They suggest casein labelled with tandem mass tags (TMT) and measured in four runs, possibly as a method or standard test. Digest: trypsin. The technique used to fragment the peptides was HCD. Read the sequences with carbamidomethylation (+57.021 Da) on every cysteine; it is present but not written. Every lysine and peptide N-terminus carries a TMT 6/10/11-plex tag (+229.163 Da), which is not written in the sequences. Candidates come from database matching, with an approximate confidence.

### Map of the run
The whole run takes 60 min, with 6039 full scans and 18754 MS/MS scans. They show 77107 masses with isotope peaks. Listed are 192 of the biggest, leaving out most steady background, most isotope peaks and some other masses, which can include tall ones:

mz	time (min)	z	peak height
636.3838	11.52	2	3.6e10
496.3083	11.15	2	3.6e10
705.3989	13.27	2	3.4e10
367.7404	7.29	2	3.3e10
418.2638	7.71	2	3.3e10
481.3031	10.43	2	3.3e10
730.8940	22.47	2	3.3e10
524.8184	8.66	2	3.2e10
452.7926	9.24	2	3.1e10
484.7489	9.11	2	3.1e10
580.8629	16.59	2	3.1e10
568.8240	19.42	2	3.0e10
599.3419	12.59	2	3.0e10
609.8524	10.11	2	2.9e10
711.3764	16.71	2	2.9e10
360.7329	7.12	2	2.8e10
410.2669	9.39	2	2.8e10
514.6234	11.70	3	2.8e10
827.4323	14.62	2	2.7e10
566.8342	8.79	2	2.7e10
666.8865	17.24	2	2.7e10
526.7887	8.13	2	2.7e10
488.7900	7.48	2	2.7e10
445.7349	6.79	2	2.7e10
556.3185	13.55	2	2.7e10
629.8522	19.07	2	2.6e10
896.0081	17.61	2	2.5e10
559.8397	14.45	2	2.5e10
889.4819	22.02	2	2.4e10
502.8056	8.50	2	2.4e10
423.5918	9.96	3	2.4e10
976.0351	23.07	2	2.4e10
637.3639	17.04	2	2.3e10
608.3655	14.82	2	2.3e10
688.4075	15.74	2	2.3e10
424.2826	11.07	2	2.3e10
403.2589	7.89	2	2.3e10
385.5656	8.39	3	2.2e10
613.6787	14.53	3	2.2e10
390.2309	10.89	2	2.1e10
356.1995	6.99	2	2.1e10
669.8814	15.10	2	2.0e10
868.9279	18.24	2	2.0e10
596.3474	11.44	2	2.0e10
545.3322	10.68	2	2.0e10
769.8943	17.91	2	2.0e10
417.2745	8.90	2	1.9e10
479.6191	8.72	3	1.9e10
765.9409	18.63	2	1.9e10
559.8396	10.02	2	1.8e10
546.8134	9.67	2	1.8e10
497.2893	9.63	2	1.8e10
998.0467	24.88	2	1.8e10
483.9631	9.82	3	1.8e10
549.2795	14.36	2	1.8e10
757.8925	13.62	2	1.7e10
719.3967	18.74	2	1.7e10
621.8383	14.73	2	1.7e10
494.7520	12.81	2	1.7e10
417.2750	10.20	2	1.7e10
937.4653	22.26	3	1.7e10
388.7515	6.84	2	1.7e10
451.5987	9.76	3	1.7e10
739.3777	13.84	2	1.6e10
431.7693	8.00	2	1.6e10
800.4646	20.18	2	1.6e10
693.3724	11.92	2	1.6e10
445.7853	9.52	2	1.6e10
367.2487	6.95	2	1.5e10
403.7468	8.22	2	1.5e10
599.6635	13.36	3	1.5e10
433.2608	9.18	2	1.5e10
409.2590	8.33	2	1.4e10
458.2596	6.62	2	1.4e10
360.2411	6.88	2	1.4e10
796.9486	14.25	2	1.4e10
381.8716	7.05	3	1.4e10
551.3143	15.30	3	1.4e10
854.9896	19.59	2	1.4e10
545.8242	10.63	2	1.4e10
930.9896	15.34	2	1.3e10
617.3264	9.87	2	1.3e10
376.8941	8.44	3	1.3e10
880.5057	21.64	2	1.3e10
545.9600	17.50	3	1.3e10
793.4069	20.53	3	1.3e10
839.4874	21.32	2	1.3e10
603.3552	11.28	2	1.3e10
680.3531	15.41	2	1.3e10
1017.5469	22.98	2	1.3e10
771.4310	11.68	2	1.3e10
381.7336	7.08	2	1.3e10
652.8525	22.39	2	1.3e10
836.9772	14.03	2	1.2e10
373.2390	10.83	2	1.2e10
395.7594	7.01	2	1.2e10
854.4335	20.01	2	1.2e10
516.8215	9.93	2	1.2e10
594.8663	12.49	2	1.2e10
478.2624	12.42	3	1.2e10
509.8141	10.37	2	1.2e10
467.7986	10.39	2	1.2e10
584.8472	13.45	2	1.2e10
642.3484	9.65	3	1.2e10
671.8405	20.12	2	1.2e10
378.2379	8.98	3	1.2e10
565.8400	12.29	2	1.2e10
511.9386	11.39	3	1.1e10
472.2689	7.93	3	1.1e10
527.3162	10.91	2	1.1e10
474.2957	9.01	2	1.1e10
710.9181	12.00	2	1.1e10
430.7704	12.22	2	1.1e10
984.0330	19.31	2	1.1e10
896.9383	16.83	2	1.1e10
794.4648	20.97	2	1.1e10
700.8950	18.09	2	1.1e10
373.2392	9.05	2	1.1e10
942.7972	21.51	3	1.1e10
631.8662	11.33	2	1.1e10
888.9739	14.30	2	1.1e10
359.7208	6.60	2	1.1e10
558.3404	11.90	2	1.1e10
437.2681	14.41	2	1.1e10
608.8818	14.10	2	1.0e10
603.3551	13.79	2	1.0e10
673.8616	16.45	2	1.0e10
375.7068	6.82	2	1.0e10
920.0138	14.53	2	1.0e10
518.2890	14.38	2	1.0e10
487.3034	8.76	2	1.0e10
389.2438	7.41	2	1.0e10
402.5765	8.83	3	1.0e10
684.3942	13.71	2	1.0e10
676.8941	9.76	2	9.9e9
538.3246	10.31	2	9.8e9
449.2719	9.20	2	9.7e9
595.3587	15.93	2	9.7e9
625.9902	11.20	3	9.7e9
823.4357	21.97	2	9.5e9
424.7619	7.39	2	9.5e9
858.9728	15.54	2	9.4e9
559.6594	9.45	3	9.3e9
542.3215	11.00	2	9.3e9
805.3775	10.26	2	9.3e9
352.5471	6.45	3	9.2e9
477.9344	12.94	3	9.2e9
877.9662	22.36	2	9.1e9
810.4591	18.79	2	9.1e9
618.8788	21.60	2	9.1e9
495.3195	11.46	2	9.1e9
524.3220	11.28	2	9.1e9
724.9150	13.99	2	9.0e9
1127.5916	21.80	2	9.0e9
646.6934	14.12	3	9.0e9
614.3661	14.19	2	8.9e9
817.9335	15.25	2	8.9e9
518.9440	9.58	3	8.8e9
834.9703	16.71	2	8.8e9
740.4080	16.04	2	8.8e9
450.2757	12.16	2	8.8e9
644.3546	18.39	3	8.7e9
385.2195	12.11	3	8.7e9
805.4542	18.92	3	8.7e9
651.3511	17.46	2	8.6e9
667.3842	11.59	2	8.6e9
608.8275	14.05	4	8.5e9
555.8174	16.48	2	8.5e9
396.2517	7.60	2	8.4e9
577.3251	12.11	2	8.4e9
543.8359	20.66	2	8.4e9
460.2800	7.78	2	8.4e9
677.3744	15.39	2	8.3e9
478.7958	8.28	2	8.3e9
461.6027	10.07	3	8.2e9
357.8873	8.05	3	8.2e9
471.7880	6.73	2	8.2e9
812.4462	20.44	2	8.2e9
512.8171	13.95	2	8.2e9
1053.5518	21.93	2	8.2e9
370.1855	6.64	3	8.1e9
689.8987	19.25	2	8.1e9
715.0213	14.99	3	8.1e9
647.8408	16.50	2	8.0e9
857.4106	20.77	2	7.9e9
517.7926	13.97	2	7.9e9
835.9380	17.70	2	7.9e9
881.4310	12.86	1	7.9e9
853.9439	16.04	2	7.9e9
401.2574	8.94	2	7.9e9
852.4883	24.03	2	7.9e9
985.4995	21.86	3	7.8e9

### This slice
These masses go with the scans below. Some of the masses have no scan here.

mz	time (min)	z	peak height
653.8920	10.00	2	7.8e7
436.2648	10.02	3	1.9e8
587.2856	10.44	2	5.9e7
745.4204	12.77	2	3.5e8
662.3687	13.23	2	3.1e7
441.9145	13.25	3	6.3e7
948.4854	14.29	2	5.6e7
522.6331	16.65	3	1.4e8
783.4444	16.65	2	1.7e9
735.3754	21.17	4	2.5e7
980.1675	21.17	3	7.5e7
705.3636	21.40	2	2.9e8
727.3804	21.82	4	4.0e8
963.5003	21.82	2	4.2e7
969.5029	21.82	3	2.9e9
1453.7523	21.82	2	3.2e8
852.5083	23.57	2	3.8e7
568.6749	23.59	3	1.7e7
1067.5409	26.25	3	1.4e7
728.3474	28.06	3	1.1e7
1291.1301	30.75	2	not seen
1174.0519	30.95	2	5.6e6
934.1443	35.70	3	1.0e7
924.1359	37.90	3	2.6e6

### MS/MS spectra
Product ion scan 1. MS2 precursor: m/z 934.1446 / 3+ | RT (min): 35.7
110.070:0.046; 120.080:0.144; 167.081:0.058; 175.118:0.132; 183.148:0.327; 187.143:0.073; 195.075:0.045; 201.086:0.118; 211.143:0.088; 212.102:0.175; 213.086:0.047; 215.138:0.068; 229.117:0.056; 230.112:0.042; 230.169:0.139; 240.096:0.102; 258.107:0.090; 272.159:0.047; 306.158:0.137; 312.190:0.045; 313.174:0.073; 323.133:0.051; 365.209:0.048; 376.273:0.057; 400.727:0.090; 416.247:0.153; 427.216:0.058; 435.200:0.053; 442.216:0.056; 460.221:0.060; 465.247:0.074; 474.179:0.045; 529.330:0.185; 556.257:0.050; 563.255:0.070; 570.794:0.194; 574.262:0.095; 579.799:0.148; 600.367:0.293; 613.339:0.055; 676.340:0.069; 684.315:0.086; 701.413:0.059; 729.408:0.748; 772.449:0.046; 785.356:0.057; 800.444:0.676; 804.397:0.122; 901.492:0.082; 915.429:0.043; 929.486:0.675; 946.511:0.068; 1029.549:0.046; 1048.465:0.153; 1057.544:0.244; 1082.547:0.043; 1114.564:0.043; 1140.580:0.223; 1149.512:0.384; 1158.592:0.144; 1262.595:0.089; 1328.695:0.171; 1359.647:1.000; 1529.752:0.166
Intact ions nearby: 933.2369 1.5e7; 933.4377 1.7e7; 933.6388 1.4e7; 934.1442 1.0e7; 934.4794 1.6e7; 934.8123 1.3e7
Best match: WLAEAEQTLGLPITDEQIQEMR
Match confidence: secure
Peak identities: 175.118 [y1], 183.148 [internal LP-CO], 187.143 [internal TL-CO], 201.086 [internal AE], 211.143 [internal LP], 212.102 [internal QT-H2O], 215.138 [internal TL], 230.112 [internal QT], 230.169 [cleaved tag], 240.096 [internal EQ-H2O], 258.107 [internal EQ], 272.159 [internal TLG], 306.158 [y2], 312.190 [internal PIT], 416.247 [b1], 427.216 [internal PITD], 435.200 [y3], 474.179 [internal TDEQ], 529.330 [b2], 556.257 [internal PITDE], 563.255 [y4], 600.367 [b3], 676.340 [y5], 684.315 [internal PITDEQ], 701.413 [a4], 729.408 [b4], 772.449 [a5], 800.444 [b5], 804.397 [y6], 901.492 [a6], 915.429 [y7-H2O], 929.486 [b6], 1029.549 [a7], 1048.465 [y8], 1057.544 [b7], 1140.580 [b8-H2O], 1149.512 [y9], 1158.592 [b8], 1262.595 [y10], 1328.695 [b10], 1359.647 [y11], 1529.752 [y13]

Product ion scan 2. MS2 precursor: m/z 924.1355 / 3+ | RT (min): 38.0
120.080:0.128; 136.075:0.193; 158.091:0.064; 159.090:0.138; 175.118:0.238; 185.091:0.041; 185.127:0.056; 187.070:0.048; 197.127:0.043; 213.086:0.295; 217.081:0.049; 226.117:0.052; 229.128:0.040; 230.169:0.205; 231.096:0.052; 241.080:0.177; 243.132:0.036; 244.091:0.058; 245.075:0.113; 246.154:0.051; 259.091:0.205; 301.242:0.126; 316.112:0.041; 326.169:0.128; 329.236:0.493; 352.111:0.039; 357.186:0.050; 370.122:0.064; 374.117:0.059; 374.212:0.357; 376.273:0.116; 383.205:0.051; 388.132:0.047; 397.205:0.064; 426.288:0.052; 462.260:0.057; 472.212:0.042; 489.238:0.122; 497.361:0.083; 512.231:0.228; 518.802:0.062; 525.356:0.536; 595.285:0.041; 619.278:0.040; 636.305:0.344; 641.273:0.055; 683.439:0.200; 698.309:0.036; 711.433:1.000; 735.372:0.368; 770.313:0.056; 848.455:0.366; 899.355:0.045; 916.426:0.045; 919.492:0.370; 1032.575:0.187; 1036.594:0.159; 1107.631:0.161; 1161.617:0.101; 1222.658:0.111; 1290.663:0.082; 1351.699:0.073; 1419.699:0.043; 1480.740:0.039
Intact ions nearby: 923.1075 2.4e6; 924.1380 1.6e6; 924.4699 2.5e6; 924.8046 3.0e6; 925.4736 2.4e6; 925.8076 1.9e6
Best match: VPVWPDLADEEEELALVFDQAR
Match confidence: secure
Peak identities: 120.080 [Imm-F], 158.091 [y1-NH3], 159.090 [Imm-W], 175.118 [y1], 185.091 [internal PD-CO], 185.127 [internal LA], 187.070 [internal AD], 197.127 [internal PV], 213.086 [internal PD], 217.081 [internal DE-CO], 229.128 [y2-NH3], 230.169 [cleaved tag], 231.096 [internal EE-CO], 241.080 [internal EE-H2O], 243.132 [internal EL], 244.091 [internal DQ], 245.075 [internal DE], 246.154 [y2], 259.091 [internal EE], 301.242 [a1], 316.112 [internal ADE], 326.169 [internal PDL], 329.236 [b1], 357.186 [y3-NH3], 370.122 [internal EEE-H2O], 374.117 [internal DEE], 374.212 [y3], 383.205 [internal PVW], 388.132 [internal EEE], 397.205 [internal PDLA], 426.288 [b2], 472.212 [y4-NH3], 489.238 [y4], 497.361 [a3], 512.231 [internal PDLAD], 525.356 [b3], 595.285 [internal PVWPD], 619.278 [y5-NH3], 636.305 [y5], 641.273 [internal PDLADE], 683.439 [a4], 711.433 [b4], 735.372 [y6], 848.455 [y7], 919.492 [y8], 1032.575 [y9], 1036.594 [b7], 1107.631 [b8], 1161.617 [y10], 1222.658 [b9], 1290.663 [y11], 1351.699 [b10], 1419.699 [y12], 1480.740 [b11]

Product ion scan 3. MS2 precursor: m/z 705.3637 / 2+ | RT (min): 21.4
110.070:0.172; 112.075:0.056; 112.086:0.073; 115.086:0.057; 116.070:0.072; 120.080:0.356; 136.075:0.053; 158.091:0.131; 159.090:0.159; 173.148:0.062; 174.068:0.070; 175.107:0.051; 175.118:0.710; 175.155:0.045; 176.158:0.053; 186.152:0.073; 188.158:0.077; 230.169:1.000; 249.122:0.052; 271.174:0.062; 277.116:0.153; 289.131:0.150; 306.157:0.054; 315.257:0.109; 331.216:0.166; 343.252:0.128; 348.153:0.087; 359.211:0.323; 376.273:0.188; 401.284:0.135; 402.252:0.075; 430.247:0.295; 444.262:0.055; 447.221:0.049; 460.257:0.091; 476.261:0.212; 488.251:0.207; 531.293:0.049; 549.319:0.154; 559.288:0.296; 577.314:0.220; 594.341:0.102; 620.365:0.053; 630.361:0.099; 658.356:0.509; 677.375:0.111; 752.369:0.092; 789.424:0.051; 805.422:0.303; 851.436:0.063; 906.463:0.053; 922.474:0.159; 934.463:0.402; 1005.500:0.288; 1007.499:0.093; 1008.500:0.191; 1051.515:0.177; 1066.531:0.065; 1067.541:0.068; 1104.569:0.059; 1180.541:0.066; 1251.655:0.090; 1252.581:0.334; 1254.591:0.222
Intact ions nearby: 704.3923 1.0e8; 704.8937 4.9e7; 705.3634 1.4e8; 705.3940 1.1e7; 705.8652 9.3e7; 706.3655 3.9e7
Best match: EEAVFEAVMR
Match confidence: secure
Peak identities: 112.086 [Imm-R-NH3], 120.080 [Imm-F], 158.091 [y1-NH3], 175.118 [y1], 230.169 [cleaved tag], 249.122 [internal FE-CO], 277.116 [internal FE], 289.131 [y2-NH3], 306.157 [y2], 331.216 [a1], 348.153 [internal FEA], 359.211 [b1], 447.221 [internal EAVF], 460.257 [a2], 476.261 [y4], 488.251 [b2], 531.293 [a3], 559.288 [b3], 630.361 [a4], 658.356 [b4], 752.369 [y6], 805.422 [b5], 851.436 [y7], 906.463 [a6], 922.474 [y8], 934.463 [b6], 1005.500 [b7], 1051.515 [y9], 1104.569 [b8]

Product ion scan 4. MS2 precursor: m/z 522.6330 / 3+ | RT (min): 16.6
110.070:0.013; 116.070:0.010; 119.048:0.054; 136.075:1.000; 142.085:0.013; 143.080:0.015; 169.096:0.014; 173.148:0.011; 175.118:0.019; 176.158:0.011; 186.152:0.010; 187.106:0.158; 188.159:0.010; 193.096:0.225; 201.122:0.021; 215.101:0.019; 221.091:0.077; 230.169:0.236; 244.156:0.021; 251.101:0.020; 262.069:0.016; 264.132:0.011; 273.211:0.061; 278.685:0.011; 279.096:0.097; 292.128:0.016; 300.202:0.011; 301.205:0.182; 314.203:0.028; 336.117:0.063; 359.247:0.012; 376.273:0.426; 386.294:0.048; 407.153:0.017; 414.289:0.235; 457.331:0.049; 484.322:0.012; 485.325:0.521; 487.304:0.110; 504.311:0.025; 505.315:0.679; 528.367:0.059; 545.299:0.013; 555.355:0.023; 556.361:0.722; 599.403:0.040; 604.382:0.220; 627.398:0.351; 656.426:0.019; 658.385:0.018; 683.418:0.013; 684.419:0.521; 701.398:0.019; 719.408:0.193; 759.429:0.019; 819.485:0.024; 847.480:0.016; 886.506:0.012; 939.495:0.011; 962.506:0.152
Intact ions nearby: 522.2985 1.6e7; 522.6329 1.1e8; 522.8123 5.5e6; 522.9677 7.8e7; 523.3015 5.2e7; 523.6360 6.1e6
Best match: ALAAAGYDVEK
Match confidence: secure
Peak identities: 136.075 [Imm-Y], 143.080 [internal AA], 187.106 [internal DV-CO], 193.096 [internal GY-CO], 215.101 [internal DV], 221.091 [internal GY], 230.169 [cleaved tag], 244.156 [y2-H2O^2], 251.101 [internal YD-CO], 273.211 [a1], 279.096 [internal YD], 292.128 [internal AGY], 301.205 [b1], 336.117 [internal GYD], 359.247 [y1-NH3], 376.273 [y1], 386.294 [a2], 407.153 [internal AGYD], 414.289 [b2], 457.331 [a3], 485.325 [b3], 487.304 [y2-H2O], 505.315 [y2], 528.367 [a4], 556.361 [b4], 599.403 [a5], 604.382 [y3], 627.398 [b5], 656.426 [a6], 684.419 [b6], 701.398 [y4-H2O], 719.408 [y4], 819.485 [a7], 847.480 [b7], 939.495 [y6], 962.506 [b8]

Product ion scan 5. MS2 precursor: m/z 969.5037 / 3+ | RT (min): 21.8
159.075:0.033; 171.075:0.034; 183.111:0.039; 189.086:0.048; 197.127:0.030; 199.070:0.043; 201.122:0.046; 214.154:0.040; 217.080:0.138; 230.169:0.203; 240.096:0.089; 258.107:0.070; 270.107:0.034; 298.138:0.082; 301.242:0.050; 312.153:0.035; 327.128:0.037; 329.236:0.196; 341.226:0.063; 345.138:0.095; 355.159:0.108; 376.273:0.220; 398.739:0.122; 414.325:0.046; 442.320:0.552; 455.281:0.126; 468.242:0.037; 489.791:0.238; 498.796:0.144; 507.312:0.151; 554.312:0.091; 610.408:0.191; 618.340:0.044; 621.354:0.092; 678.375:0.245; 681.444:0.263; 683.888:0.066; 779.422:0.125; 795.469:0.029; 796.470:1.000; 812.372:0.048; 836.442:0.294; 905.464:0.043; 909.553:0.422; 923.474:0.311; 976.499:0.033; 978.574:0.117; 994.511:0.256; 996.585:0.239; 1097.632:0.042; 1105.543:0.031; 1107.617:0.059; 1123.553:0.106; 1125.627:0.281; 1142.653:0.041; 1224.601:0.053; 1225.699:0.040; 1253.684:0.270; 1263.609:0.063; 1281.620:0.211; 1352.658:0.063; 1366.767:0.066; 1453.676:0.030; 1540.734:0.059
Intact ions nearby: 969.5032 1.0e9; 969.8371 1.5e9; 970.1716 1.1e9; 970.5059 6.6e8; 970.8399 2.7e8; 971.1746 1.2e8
Best match: VIPAADLSEQISTAGTEASGTGNMK
Match confidence: secure
Peak identities: 159.075 [internal GT], 171.075 [internal ST-H2O], 183.111 [internal LS-H2O], 189.086 [internal ST], 199.070 [internal SE-H2O], 201.122 [internal LS], 217.080 [internal SE], 230.169 [cleaved tag], 240.096 [internal EQ-H2O], 258.107 [internal EQ], 301.242 [a1], 327.128 [internal SEQ-H2O], 329.236 [b1], 345.138 [internal SEQ], 355.159 [internal PAAD], 376.273 [y1], 414.325 [a2], 442.320 [b2], 468.242 [internal PAADL], 507.312 [y2], 610.408 [b4], 621.354 [y3], 678.375 [y4], 681.444 [b5], 779.422 [y5], 796.470 [b6], 836.442 [y6], 905.464 [y7-H2O], 909.553 [b7], 923.474 [y7], 976.499 [y8-H2O], 978.574 [b8-H2O], 994.511 [y8], 996.585 [b8], 1097.632 [a9], 1105.543 [y9-H2O], 1107.617 [b9-H2O], 1123.553 [y9], 1125.627 [b9], 1224.601 [y10], 1253.684 [b10], 1263.609 [y11-H2O], 1281.620 [y11], 1352.658 [y12], 1366.767 [b11], 1540.734 [y14]

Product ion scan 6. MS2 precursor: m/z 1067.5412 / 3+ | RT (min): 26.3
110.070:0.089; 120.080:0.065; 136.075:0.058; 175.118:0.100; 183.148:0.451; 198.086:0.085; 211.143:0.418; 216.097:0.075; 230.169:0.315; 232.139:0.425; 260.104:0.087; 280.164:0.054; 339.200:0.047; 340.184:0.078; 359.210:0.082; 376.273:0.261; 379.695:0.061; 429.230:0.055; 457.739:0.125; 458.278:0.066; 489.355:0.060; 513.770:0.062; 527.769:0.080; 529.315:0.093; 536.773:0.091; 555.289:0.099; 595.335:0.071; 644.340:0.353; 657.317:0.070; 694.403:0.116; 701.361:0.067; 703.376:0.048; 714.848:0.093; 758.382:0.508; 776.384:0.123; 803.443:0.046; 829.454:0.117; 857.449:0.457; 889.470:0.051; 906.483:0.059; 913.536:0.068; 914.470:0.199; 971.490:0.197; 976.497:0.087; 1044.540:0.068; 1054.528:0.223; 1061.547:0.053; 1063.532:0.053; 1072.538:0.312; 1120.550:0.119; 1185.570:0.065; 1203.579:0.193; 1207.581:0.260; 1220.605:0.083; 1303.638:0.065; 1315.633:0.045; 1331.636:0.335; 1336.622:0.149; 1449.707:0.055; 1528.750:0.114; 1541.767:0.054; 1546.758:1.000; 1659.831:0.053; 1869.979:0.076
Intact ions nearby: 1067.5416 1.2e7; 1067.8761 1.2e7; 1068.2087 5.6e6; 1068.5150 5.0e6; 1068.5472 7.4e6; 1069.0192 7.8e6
Best match: EVADGGVGGTMQPLIPLESGSSLSQTLDGR
Match confidence: secure
Peak identities: 175.118 [y1], 183.148 [internal PL-CO], 198.086 [internal SQ-H2O], 211.143 [internal PL], 216.097 [internal SQ], 230.169 [cleaved tag], 232.139 [y2], 260.104 [internal MQ], 339.200 [internal QPL], 340.184 [internal PLE], 359.210 [b1], 458.278 [b2], 529.315 [b3], 644.340 [b4], 701.361 [b5], 758.382 [b6], 776.384 [y7], 829.454 [a7], 857.449 [b7], 889.470 [y8], 914.470 [b8], 971.490 [b9], 976.497 [y9], 1044.540 [a10], 1054.528 [b10-H2O], 1063.532 [y10], 1072.538 [b10], 1120.550 [y11], 1185.570 [b11-H2O], 1203.579 [b11], 1207.581 [y12], 1303.638 [a12], 1331.636 [b12], 1336.622 [y13], 1449.707 [y14], 1528.750 [y15-H2O], 1541.767 [b14], 1546.758 [y15], 1659.831 [y16], 1869.979 [y18]

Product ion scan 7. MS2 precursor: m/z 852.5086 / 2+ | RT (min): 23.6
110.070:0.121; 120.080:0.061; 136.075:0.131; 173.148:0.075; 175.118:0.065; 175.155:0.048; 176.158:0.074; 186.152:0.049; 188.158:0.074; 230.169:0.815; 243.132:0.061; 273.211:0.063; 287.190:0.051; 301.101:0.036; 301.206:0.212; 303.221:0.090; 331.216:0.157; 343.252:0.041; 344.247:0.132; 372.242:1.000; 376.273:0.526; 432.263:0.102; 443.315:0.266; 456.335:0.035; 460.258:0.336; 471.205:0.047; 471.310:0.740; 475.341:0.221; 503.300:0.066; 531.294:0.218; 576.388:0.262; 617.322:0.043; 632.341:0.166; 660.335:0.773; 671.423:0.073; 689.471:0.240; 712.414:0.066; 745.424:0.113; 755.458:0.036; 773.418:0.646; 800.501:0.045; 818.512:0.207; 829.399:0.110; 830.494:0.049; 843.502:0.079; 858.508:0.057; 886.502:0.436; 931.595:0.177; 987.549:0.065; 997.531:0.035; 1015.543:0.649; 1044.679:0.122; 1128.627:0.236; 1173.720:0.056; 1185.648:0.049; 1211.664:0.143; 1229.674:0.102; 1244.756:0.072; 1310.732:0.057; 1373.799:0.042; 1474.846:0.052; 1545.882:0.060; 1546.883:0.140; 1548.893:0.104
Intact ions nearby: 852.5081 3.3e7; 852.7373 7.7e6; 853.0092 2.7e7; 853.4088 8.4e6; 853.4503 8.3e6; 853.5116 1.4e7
Best match: TEAELLELTVK
Match confidence: secure
Peak identities: 230.169 [cleaved tag], 243.132 [internal EL], 303.221 [a1], 331.216 [b1], 376.273 [y1], 432.263 [a2], 460.258 [b2], 475.341 [y2], 503.300 [a3], 531.294 [b3], 576.388 [y3], 632.341 [a4], 660.335 [b4], 689.471 [y4], 745.424 [a5], 773.418 [b5], 800.501 [y5-H2O], 818.512 [y5], 843.502 [prec-H2O^2], 858.508 [a6], 886.502 [b6], 931.595 [y6], 987.549 [a7], 997.531 [b7-H2O], 1015.543 [b7], 1044.679 [y7], 1128.627 [b8], 1173.720 [y8], 1211.664 [b9-H2O], 1229.674 [b9], 1244.756 [y9], 1310.732 [b10-H2O], 1373.799 [y10]

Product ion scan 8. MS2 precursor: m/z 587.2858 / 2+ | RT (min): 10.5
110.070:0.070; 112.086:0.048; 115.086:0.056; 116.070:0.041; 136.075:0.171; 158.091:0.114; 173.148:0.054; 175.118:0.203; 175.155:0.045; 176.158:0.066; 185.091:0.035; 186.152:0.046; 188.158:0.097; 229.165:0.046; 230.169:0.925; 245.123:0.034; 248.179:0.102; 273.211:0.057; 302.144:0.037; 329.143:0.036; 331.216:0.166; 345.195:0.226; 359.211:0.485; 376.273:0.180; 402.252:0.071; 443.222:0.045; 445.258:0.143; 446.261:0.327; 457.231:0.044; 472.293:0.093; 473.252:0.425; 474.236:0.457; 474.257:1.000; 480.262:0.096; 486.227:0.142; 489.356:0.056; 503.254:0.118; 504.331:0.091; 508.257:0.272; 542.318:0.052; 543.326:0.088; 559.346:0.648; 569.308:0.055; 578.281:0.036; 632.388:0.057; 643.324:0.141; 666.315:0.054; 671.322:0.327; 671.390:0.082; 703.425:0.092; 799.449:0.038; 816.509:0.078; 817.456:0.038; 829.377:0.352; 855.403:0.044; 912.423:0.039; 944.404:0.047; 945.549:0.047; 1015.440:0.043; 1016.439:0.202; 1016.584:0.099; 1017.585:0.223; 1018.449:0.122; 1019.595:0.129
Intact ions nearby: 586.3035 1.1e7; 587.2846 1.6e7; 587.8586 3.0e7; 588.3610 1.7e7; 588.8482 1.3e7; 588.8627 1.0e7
Best match: DYYPSGSR
Match confidence: secure
Peak identities: 112.086 [Imm-R-NH3], 136.075 [Imm-Y], 158.091 [y1-NH3], 175.118 [y1], 230.169 [cleaved tag], 245.123 [y2-NH3], 302.144 [y3-NH3], 329.143 [internal PSGS], 345.195 [b1], 480.262 [a2], 486.227 [y5-NH3], 503.254 [y5], 508.257 [b2], 578.281 [prec-H2O^2], 643.324 [a3], 666.315 [y6], 671.322 [b3], 829.377 [y7], 855.403 [b5], 912.423 [b6]

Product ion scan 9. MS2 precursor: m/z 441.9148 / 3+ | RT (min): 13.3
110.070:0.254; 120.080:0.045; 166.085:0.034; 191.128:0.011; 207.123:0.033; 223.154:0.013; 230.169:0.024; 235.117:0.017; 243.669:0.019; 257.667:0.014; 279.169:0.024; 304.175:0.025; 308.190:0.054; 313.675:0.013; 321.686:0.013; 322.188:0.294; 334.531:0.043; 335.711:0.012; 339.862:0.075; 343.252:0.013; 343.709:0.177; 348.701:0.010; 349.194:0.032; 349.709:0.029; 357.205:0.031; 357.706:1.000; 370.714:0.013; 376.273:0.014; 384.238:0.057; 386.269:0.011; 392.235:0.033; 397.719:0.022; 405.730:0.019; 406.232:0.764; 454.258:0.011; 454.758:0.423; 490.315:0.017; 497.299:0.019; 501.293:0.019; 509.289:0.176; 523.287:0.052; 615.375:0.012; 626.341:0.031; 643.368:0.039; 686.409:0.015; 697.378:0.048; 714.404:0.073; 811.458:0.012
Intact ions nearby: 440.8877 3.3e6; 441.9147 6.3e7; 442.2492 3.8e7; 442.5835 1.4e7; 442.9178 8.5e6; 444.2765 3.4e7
Best match: RQEAPPHIF
Match confidence: secure
Peak identities: 110.070 [Imm-H], 120.080 [Imm-F], 166.085 [y1], 207.123 [internal PH-CO], 230.169 [cleaved tag], 235.117 [internal PH], 257.667 [b2^2], 279.169 [y2], 313.675 [b3-NH3^2], 322.188 [b3^2], 348.701 [b4-H2O^2], 349.194 [b4-NH3^2], 357.706 [b4^2], 386.269 [b1], 397.719 [b5-NH3^2], 406.232 [b5^2], 454.758 [b6^2], 497.299 [b2-NH3], 523.287 [b7^2], 615.375 [a3], 626.341 [b3-NH3], 643.368 [b3], 686.409 [a4], 697.378 [b4-NH3], 714.404 [b4], 811.458 [b5]

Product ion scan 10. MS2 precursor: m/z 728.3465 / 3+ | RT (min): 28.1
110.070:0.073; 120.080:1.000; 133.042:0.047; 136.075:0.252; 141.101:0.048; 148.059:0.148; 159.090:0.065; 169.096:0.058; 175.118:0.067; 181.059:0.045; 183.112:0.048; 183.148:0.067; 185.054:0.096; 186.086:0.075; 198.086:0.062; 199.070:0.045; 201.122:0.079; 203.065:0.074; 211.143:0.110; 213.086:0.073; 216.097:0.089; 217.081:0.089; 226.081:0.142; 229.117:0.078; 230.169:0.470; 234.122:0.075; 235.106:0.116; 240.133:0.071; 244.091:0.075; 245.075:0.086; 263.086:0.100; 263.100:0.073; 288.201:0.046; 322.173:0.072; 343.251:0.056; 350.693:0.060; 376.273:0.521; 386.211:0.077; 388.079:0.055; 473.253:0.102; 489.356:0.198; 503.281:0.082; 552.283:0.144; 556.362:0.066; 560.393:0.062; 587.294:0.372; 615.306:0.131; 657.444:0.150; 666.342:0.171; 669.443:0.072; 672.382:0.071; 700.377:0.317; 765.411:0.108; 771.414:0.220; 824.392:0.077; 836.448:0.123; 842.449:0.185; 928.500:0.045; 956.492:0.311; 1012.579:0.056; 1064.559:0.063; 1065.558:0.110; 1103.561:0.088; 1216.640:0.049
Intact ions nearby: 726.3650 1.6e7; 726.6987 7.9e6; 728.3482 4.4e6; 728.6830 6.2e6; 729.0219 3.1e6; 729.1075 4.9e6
Best match: NENLAANFLLSQNFDDE
Match confidence: secure
Peak identities: 120.080 [Imm-F], 148.059 [y1], 230.169 [cleaved tag], 245.075 [y2-H2O], 263.086 [y2], 473.253 [b2], 587.294 [b3], 672.382 [a4], 700.377 [b4], 771.414 [b5], 842.449 [b6], 928.500 [a7], 956.492 [b7], 1103.561 [b8], 1216.640 [b9]

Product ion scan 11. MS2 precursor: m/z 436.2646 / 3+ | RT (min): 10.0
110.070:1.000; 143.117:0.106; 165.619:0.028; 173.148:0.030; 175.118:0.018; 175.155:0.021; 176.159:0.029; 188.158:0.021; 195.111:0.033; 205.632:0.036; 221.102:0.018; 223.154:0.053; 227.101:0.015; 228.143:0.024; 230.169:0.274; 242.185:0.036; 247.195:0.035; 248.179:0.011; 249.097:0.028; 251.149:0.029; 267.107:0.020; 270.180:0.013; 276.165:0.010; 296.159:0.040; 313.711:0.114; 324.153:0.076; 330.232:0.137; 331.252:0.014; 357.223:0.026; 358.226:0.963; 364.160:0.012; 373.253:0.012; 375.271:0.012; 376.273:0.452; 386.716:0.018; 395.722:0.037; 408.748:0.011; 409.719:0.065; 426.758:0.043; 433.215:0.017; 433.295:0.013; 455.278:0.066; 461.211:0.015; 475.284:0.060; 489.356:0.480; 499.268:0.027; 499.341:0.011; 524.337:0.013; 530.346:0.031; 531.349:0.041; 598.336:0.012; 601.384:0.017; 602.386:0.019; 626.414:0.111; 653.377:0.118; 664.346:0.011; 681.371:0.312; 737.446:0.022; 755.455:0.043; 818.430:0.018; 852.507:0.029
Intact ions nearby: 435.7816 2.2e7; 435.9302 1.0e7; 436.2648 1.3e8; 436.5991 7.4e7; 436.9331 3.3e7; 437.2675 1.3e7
Best match: QPPEHLK
Match confidence: secure
Peak identities: 110.070 [Imm-H], 195.111 [internal PP], 223.154 [internal HL-CO], 227.101 [internal PE], 230.169 [cleaved tag], 249.097 [internal EH-H2O], 251.149 [internal HL], 267.107 [internal EH], 313.711 [y3^2], 324.153 [internal PPE], 330.232 [a1], 358.226 [b1], 364.160 [internal PEH], 376.273 [y1], 409.719 [b5^2], 426.758 [y5^2], 455.278 [b2], 461.211 [internal PPEH], 475.284 [y6^2], 489.356 [y2], 524.337 [a3], 626.414 [y3], 653.377 [a4], 664.346 [b4-NH3], 681.371 [b4], 737.446 [y4-H2O], 755.455 [y4], 818.430 [b5], 852.507 [y5]

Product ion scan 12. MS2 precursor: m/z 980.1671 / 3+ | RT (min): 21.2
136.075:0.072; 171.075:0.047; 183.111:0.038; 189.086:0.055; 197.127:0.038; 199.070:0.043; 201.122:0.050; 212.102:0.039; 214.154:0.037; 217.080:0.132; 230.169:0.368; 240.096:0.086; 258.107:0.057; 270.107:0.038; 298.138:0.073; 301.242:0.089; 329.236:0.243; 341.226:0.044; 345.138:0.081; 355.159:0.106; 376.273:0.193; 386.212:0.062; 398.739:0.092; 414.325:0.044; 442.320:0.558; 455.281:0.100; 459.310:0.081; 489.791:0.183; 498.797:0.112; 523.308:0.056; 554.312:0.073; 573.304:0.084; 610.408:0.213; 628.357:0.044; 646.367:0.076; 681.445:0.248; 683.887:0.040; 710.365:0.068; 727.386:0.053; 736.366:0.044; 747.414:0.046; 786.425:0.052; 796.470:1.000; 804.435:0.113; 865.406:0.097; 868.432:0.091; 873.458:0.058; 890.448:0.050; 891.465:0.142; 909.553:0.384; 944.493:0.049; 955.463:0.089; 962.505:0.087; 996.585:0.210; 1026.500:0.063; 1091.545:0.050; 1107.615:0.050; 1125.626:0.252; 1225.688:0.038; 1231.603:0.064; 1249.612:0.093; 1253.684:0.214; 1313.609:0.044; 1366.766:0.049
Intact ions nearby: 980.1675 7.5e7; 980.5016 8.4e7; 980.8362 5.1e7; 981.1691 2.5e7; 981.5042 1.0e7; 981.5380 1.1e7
Against scan 5, the neutral mass is about 31.99 Da heavier. Shared peaks include that scan's b5, b6, b7, b8, b9, b10, b11 and y1. Shifted by that mass: scan 5's y4 to 710.365, y6 to 868.432, y7 to 955.463, y8 to 1026.500, y11 to 1313.609.
Best match: VIPAADLSEQISTAGTEASGTGNM(+31.99)K
Match confidence: probable
Peak identities: 171.075 [internal ST-H2O], 183.111 [internal LS-H2O], 189.086 [internal ST], 199.070 [internal SE-H2O], 201.122 [internal LS], 217.080 [internal SE], 230.169 [cleaved tag], 240.096 [internal EQ-H2O], 258.107 [internal EQ], 301.242 [a1], 329.236 [b1], 345.138 [internal SEQ], 355.159 [internal PAAD], 376.273 [y1], 414.325 [a2], 442.320 [b2], 610.408 [b4], 681.445 [b5], 710.365 [y4], 796.470 [b6], 868.432 [y6], 909.553 [b7], 955.463 [y7], 996.585 [b8], 1026.500 [y8], 1107.615 [b9-H2O], 1125.626 [b9], 1225.688 [a10], 1253.684 [b10], 1313.609 [y11], 1366.766 [b11]

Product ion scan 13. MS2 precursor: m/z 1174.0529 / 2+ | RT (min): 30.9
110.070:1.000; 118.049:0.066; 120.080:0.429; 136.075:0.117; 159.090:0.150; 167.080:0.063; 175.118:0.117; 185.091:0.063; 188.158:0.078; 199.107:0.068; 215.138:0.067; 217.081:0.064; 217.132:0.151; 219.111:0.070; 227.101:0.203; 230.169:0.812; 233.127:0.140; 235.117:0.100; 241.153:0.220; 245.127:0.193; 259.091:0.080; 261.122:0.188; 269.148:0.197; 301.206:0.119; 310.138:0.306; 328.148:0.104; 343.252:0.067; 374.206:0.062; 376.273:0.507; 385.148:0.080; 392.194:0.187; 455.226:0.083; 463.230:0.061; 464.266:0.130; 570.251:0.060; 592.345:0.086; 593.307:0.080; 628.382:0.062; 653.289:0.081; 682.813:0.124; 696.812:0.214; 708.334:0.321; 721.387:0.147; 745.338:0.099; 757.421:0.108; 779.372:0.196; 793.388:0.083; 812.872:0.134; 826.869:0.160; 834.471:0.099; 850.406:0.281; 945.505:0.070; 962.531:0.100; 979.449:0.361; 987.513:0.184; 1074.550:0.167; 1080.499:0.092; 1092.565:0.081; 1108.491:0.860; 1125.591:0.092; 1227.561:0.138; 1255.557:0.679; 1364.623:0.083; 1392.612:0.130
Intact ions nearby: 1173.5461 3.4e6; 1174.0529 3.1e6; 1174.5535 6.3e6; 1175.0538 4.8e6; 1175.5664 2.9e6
Best match: AYEDAAEEFHPYIPFFAT
Match confidence: secure
Peak identities: 110.070 [Imm-H], 120.080 [Imm-F], 136.075 [Imm-Y], 217.132 [internal PF-CO], 219.111 [internal FA], 230.169 [cleaved tag], 233.127 [internal PY-CO], 235.117 [internal HP], 245.127 [internal PF], 259.091 [internal EE], 261.122 [internal PY], 301.206 [b1], 374.206 [internal PYI], 392.194 [internal PFF], 463.230 [internal PFFA], 464.266 [b2], 593.307 [b3], 696.812 [b10^2], 708.334 [b4], 745.338 [b11^2], 779.372 [b5], 826.869 [b12^2], 850.406 [b6], 979.449 [b7], 1080.499 [a8], 1108.491 [b8], 1227.561 [a9], 1255.557 [b9], 1364.623 [a10], 1392.612 [b10]

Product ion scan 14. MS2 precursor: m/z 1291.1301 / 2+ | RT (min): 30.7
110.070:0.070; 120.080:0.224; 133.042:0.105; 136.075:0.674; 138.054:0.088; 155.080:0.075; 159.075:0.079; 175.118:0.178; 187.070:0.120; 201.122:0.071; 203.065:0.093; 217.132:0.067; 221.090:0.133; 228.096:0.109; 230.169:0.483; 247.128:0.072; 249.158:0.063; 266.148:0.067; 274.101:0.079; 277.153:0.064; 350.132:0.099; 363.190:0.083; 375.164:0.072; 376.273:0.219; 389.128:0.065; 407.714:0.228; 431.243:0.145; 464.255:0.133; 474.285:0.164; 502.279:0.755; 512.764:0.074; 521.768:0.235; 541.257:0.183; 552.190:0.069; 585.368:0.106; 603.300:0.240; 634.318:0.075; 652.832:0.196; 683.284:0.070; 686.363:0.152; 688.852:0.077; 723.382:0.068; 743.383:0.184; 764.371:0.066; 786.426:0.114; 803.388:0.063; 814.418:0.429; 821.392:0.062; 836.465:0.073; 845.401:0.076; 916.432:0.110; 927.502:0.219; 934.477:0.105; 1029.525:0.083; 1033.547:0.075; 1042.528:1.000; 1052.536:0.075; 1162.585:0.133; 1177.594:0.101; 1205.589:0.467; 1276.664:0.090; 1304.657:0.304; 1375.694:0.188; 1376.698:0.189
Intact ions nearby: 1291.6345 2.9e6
Best match: unassigned

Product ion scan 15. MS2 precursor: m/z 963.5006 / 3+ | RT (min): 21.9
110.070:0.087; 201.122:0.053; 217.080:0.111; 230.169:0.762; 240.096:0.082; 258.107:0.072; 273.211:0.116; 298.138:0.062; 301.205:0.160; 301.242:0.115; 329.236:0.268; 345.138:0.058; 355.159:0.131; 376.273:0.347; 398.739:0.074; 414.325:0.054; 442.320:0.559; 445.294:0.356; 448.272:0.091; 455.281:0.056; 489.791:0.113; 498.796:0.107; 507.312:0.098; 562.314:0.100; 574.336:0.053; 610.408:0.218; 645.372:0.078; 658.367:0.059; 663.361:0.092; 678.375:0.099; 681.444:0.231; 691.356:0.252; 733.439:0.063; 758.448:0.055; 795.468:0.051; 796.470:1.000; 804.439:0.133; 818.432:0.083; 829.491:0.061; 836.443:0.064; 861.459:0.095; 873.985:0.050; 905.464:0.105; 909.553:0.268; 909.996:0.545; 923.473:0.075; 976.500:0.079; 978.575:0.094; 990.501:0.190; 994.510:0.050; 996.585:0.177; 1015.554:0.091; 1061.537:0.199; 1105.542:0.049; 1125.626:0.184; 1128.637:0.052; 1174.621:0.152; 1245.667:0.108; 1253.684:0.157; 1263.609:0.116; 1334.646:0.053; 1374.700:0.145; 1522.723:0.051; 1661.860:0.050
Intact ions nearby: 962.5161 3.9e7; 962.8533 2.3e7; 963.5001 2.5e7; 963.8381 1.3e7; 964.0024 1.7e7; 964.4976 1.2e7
Best match: not identified

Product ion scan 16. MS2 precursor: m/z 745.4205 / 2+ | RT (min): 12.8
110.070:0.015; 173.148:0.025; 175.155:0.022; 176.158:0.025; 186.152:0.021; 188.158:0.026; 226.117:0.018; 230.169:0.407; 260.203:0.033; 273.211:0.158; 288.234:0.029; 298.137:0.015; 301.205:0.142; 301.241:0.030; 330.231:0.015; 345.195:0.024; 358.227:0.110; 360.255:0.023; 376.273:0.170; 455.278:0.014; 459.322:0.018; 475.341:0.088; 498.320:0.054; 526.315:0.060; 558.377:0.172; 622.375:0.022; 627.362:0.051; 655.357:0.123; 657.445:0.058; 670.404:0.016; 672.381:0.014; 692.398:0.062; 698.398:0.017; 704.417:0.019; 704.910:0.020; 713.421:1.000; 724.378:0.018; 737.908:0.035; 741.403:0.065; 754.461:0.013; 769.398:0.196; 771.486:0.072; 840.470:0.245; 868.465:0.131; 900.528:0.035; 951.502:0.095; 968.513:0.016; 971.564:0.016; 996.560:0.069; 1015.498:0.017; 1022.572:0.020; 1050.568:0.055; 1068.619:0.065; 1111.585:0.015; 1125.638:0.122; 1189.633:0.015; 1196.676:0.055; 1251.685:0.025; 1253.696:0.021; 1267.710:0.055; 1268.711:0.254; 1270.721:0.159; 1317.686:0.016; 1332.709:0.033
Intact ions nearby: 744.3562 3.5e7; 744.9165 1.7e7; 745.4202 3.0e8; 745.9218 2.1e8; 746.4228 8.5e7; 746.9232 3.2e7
Best match: AGPAENVM(+15.99)VK
Match confidence: secure
Peak identities: 226.117 [internal GPA], 230.169 [cleaved tag], 273.211 [a1], 298.137 [internal PAE], 301.205 [b1], 330.231 [a2], 358.227 [b2], 376.273 [y1], 455.278 [b3], 475.341 [y2], 498.320 [a4], 526.315 [b4], 558.377 [y3-CH4SO], 622.375 [y3], 627.362 [a5], 655.357 [b5], 657.445 [y4-CH4SO], 704.417 [y4-NH3], 713.421 [prec-CH4SO^2], 741.403 [a6], 769.398 [b6], 771.486 [y5-CH4SO], 840.470 [a7], 868.465 [b7], 900.528 [y6-CH4SO], 951.502 [b8-CH4SO], 971.564 [y7-CH4SO], 1015.498 [b8], 1050.568 [b9-CH4SO], 1068.619 [y8-CH4SO], 1125.638 [y9-CH4SO], 1189.633 [y9]

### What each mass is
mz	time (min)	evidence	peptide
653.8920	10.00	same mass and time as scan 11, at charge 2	QPPEHLK
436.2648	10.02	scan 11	QPPEHLK
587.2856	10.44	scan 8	DYYPSGSR
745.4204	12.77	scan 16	AGPAENVM(+15.99)VK
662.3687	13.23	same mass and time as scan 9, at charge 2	RQEAPPHIF
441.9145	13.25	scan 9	RQEAPPHIF
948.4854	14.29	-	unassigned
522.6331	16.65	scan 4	ALAAAGYDVEK
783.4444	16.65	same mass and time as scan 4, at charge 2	ALAAAGYDVEK
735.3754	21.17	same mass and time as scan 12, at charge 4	VIPAADLSEQISTAGTEASGTGNM(+31.99)K
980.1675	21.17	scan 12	VIPAADLSEQISTAGTEASGTGNM(+31.99)K
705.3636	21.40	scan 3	EEAVFEAVMR
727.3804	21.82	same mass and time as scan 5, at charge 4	VIPAADLSEQISTAGTEASGTGNMK
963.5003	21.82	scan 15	unassigned
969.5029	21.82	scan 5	VIPAADLSEQISTAGTEASGTGNMK
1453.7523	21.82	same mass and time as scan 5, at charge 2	VIPAADLSEQISTAGTEASGTGNMK
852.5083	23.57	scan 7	TEAELLELTVK
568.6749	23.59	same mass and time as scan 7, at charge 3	TEAELLELTVK
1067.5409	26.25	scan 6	EVADGGVGGTMQPLIPLESGSSLSQTLDGR
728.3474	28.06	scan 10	NENLAANFLLSQNFDDE
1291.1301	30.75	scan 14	unassigned
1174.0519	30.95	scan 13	AYEDAAEEFHPYIPFFAT
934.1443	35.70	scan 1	WLAEAEQTLGLPITDEQIQEMR
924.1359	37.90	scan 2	VPVWPDLADEEEELALVFDQAR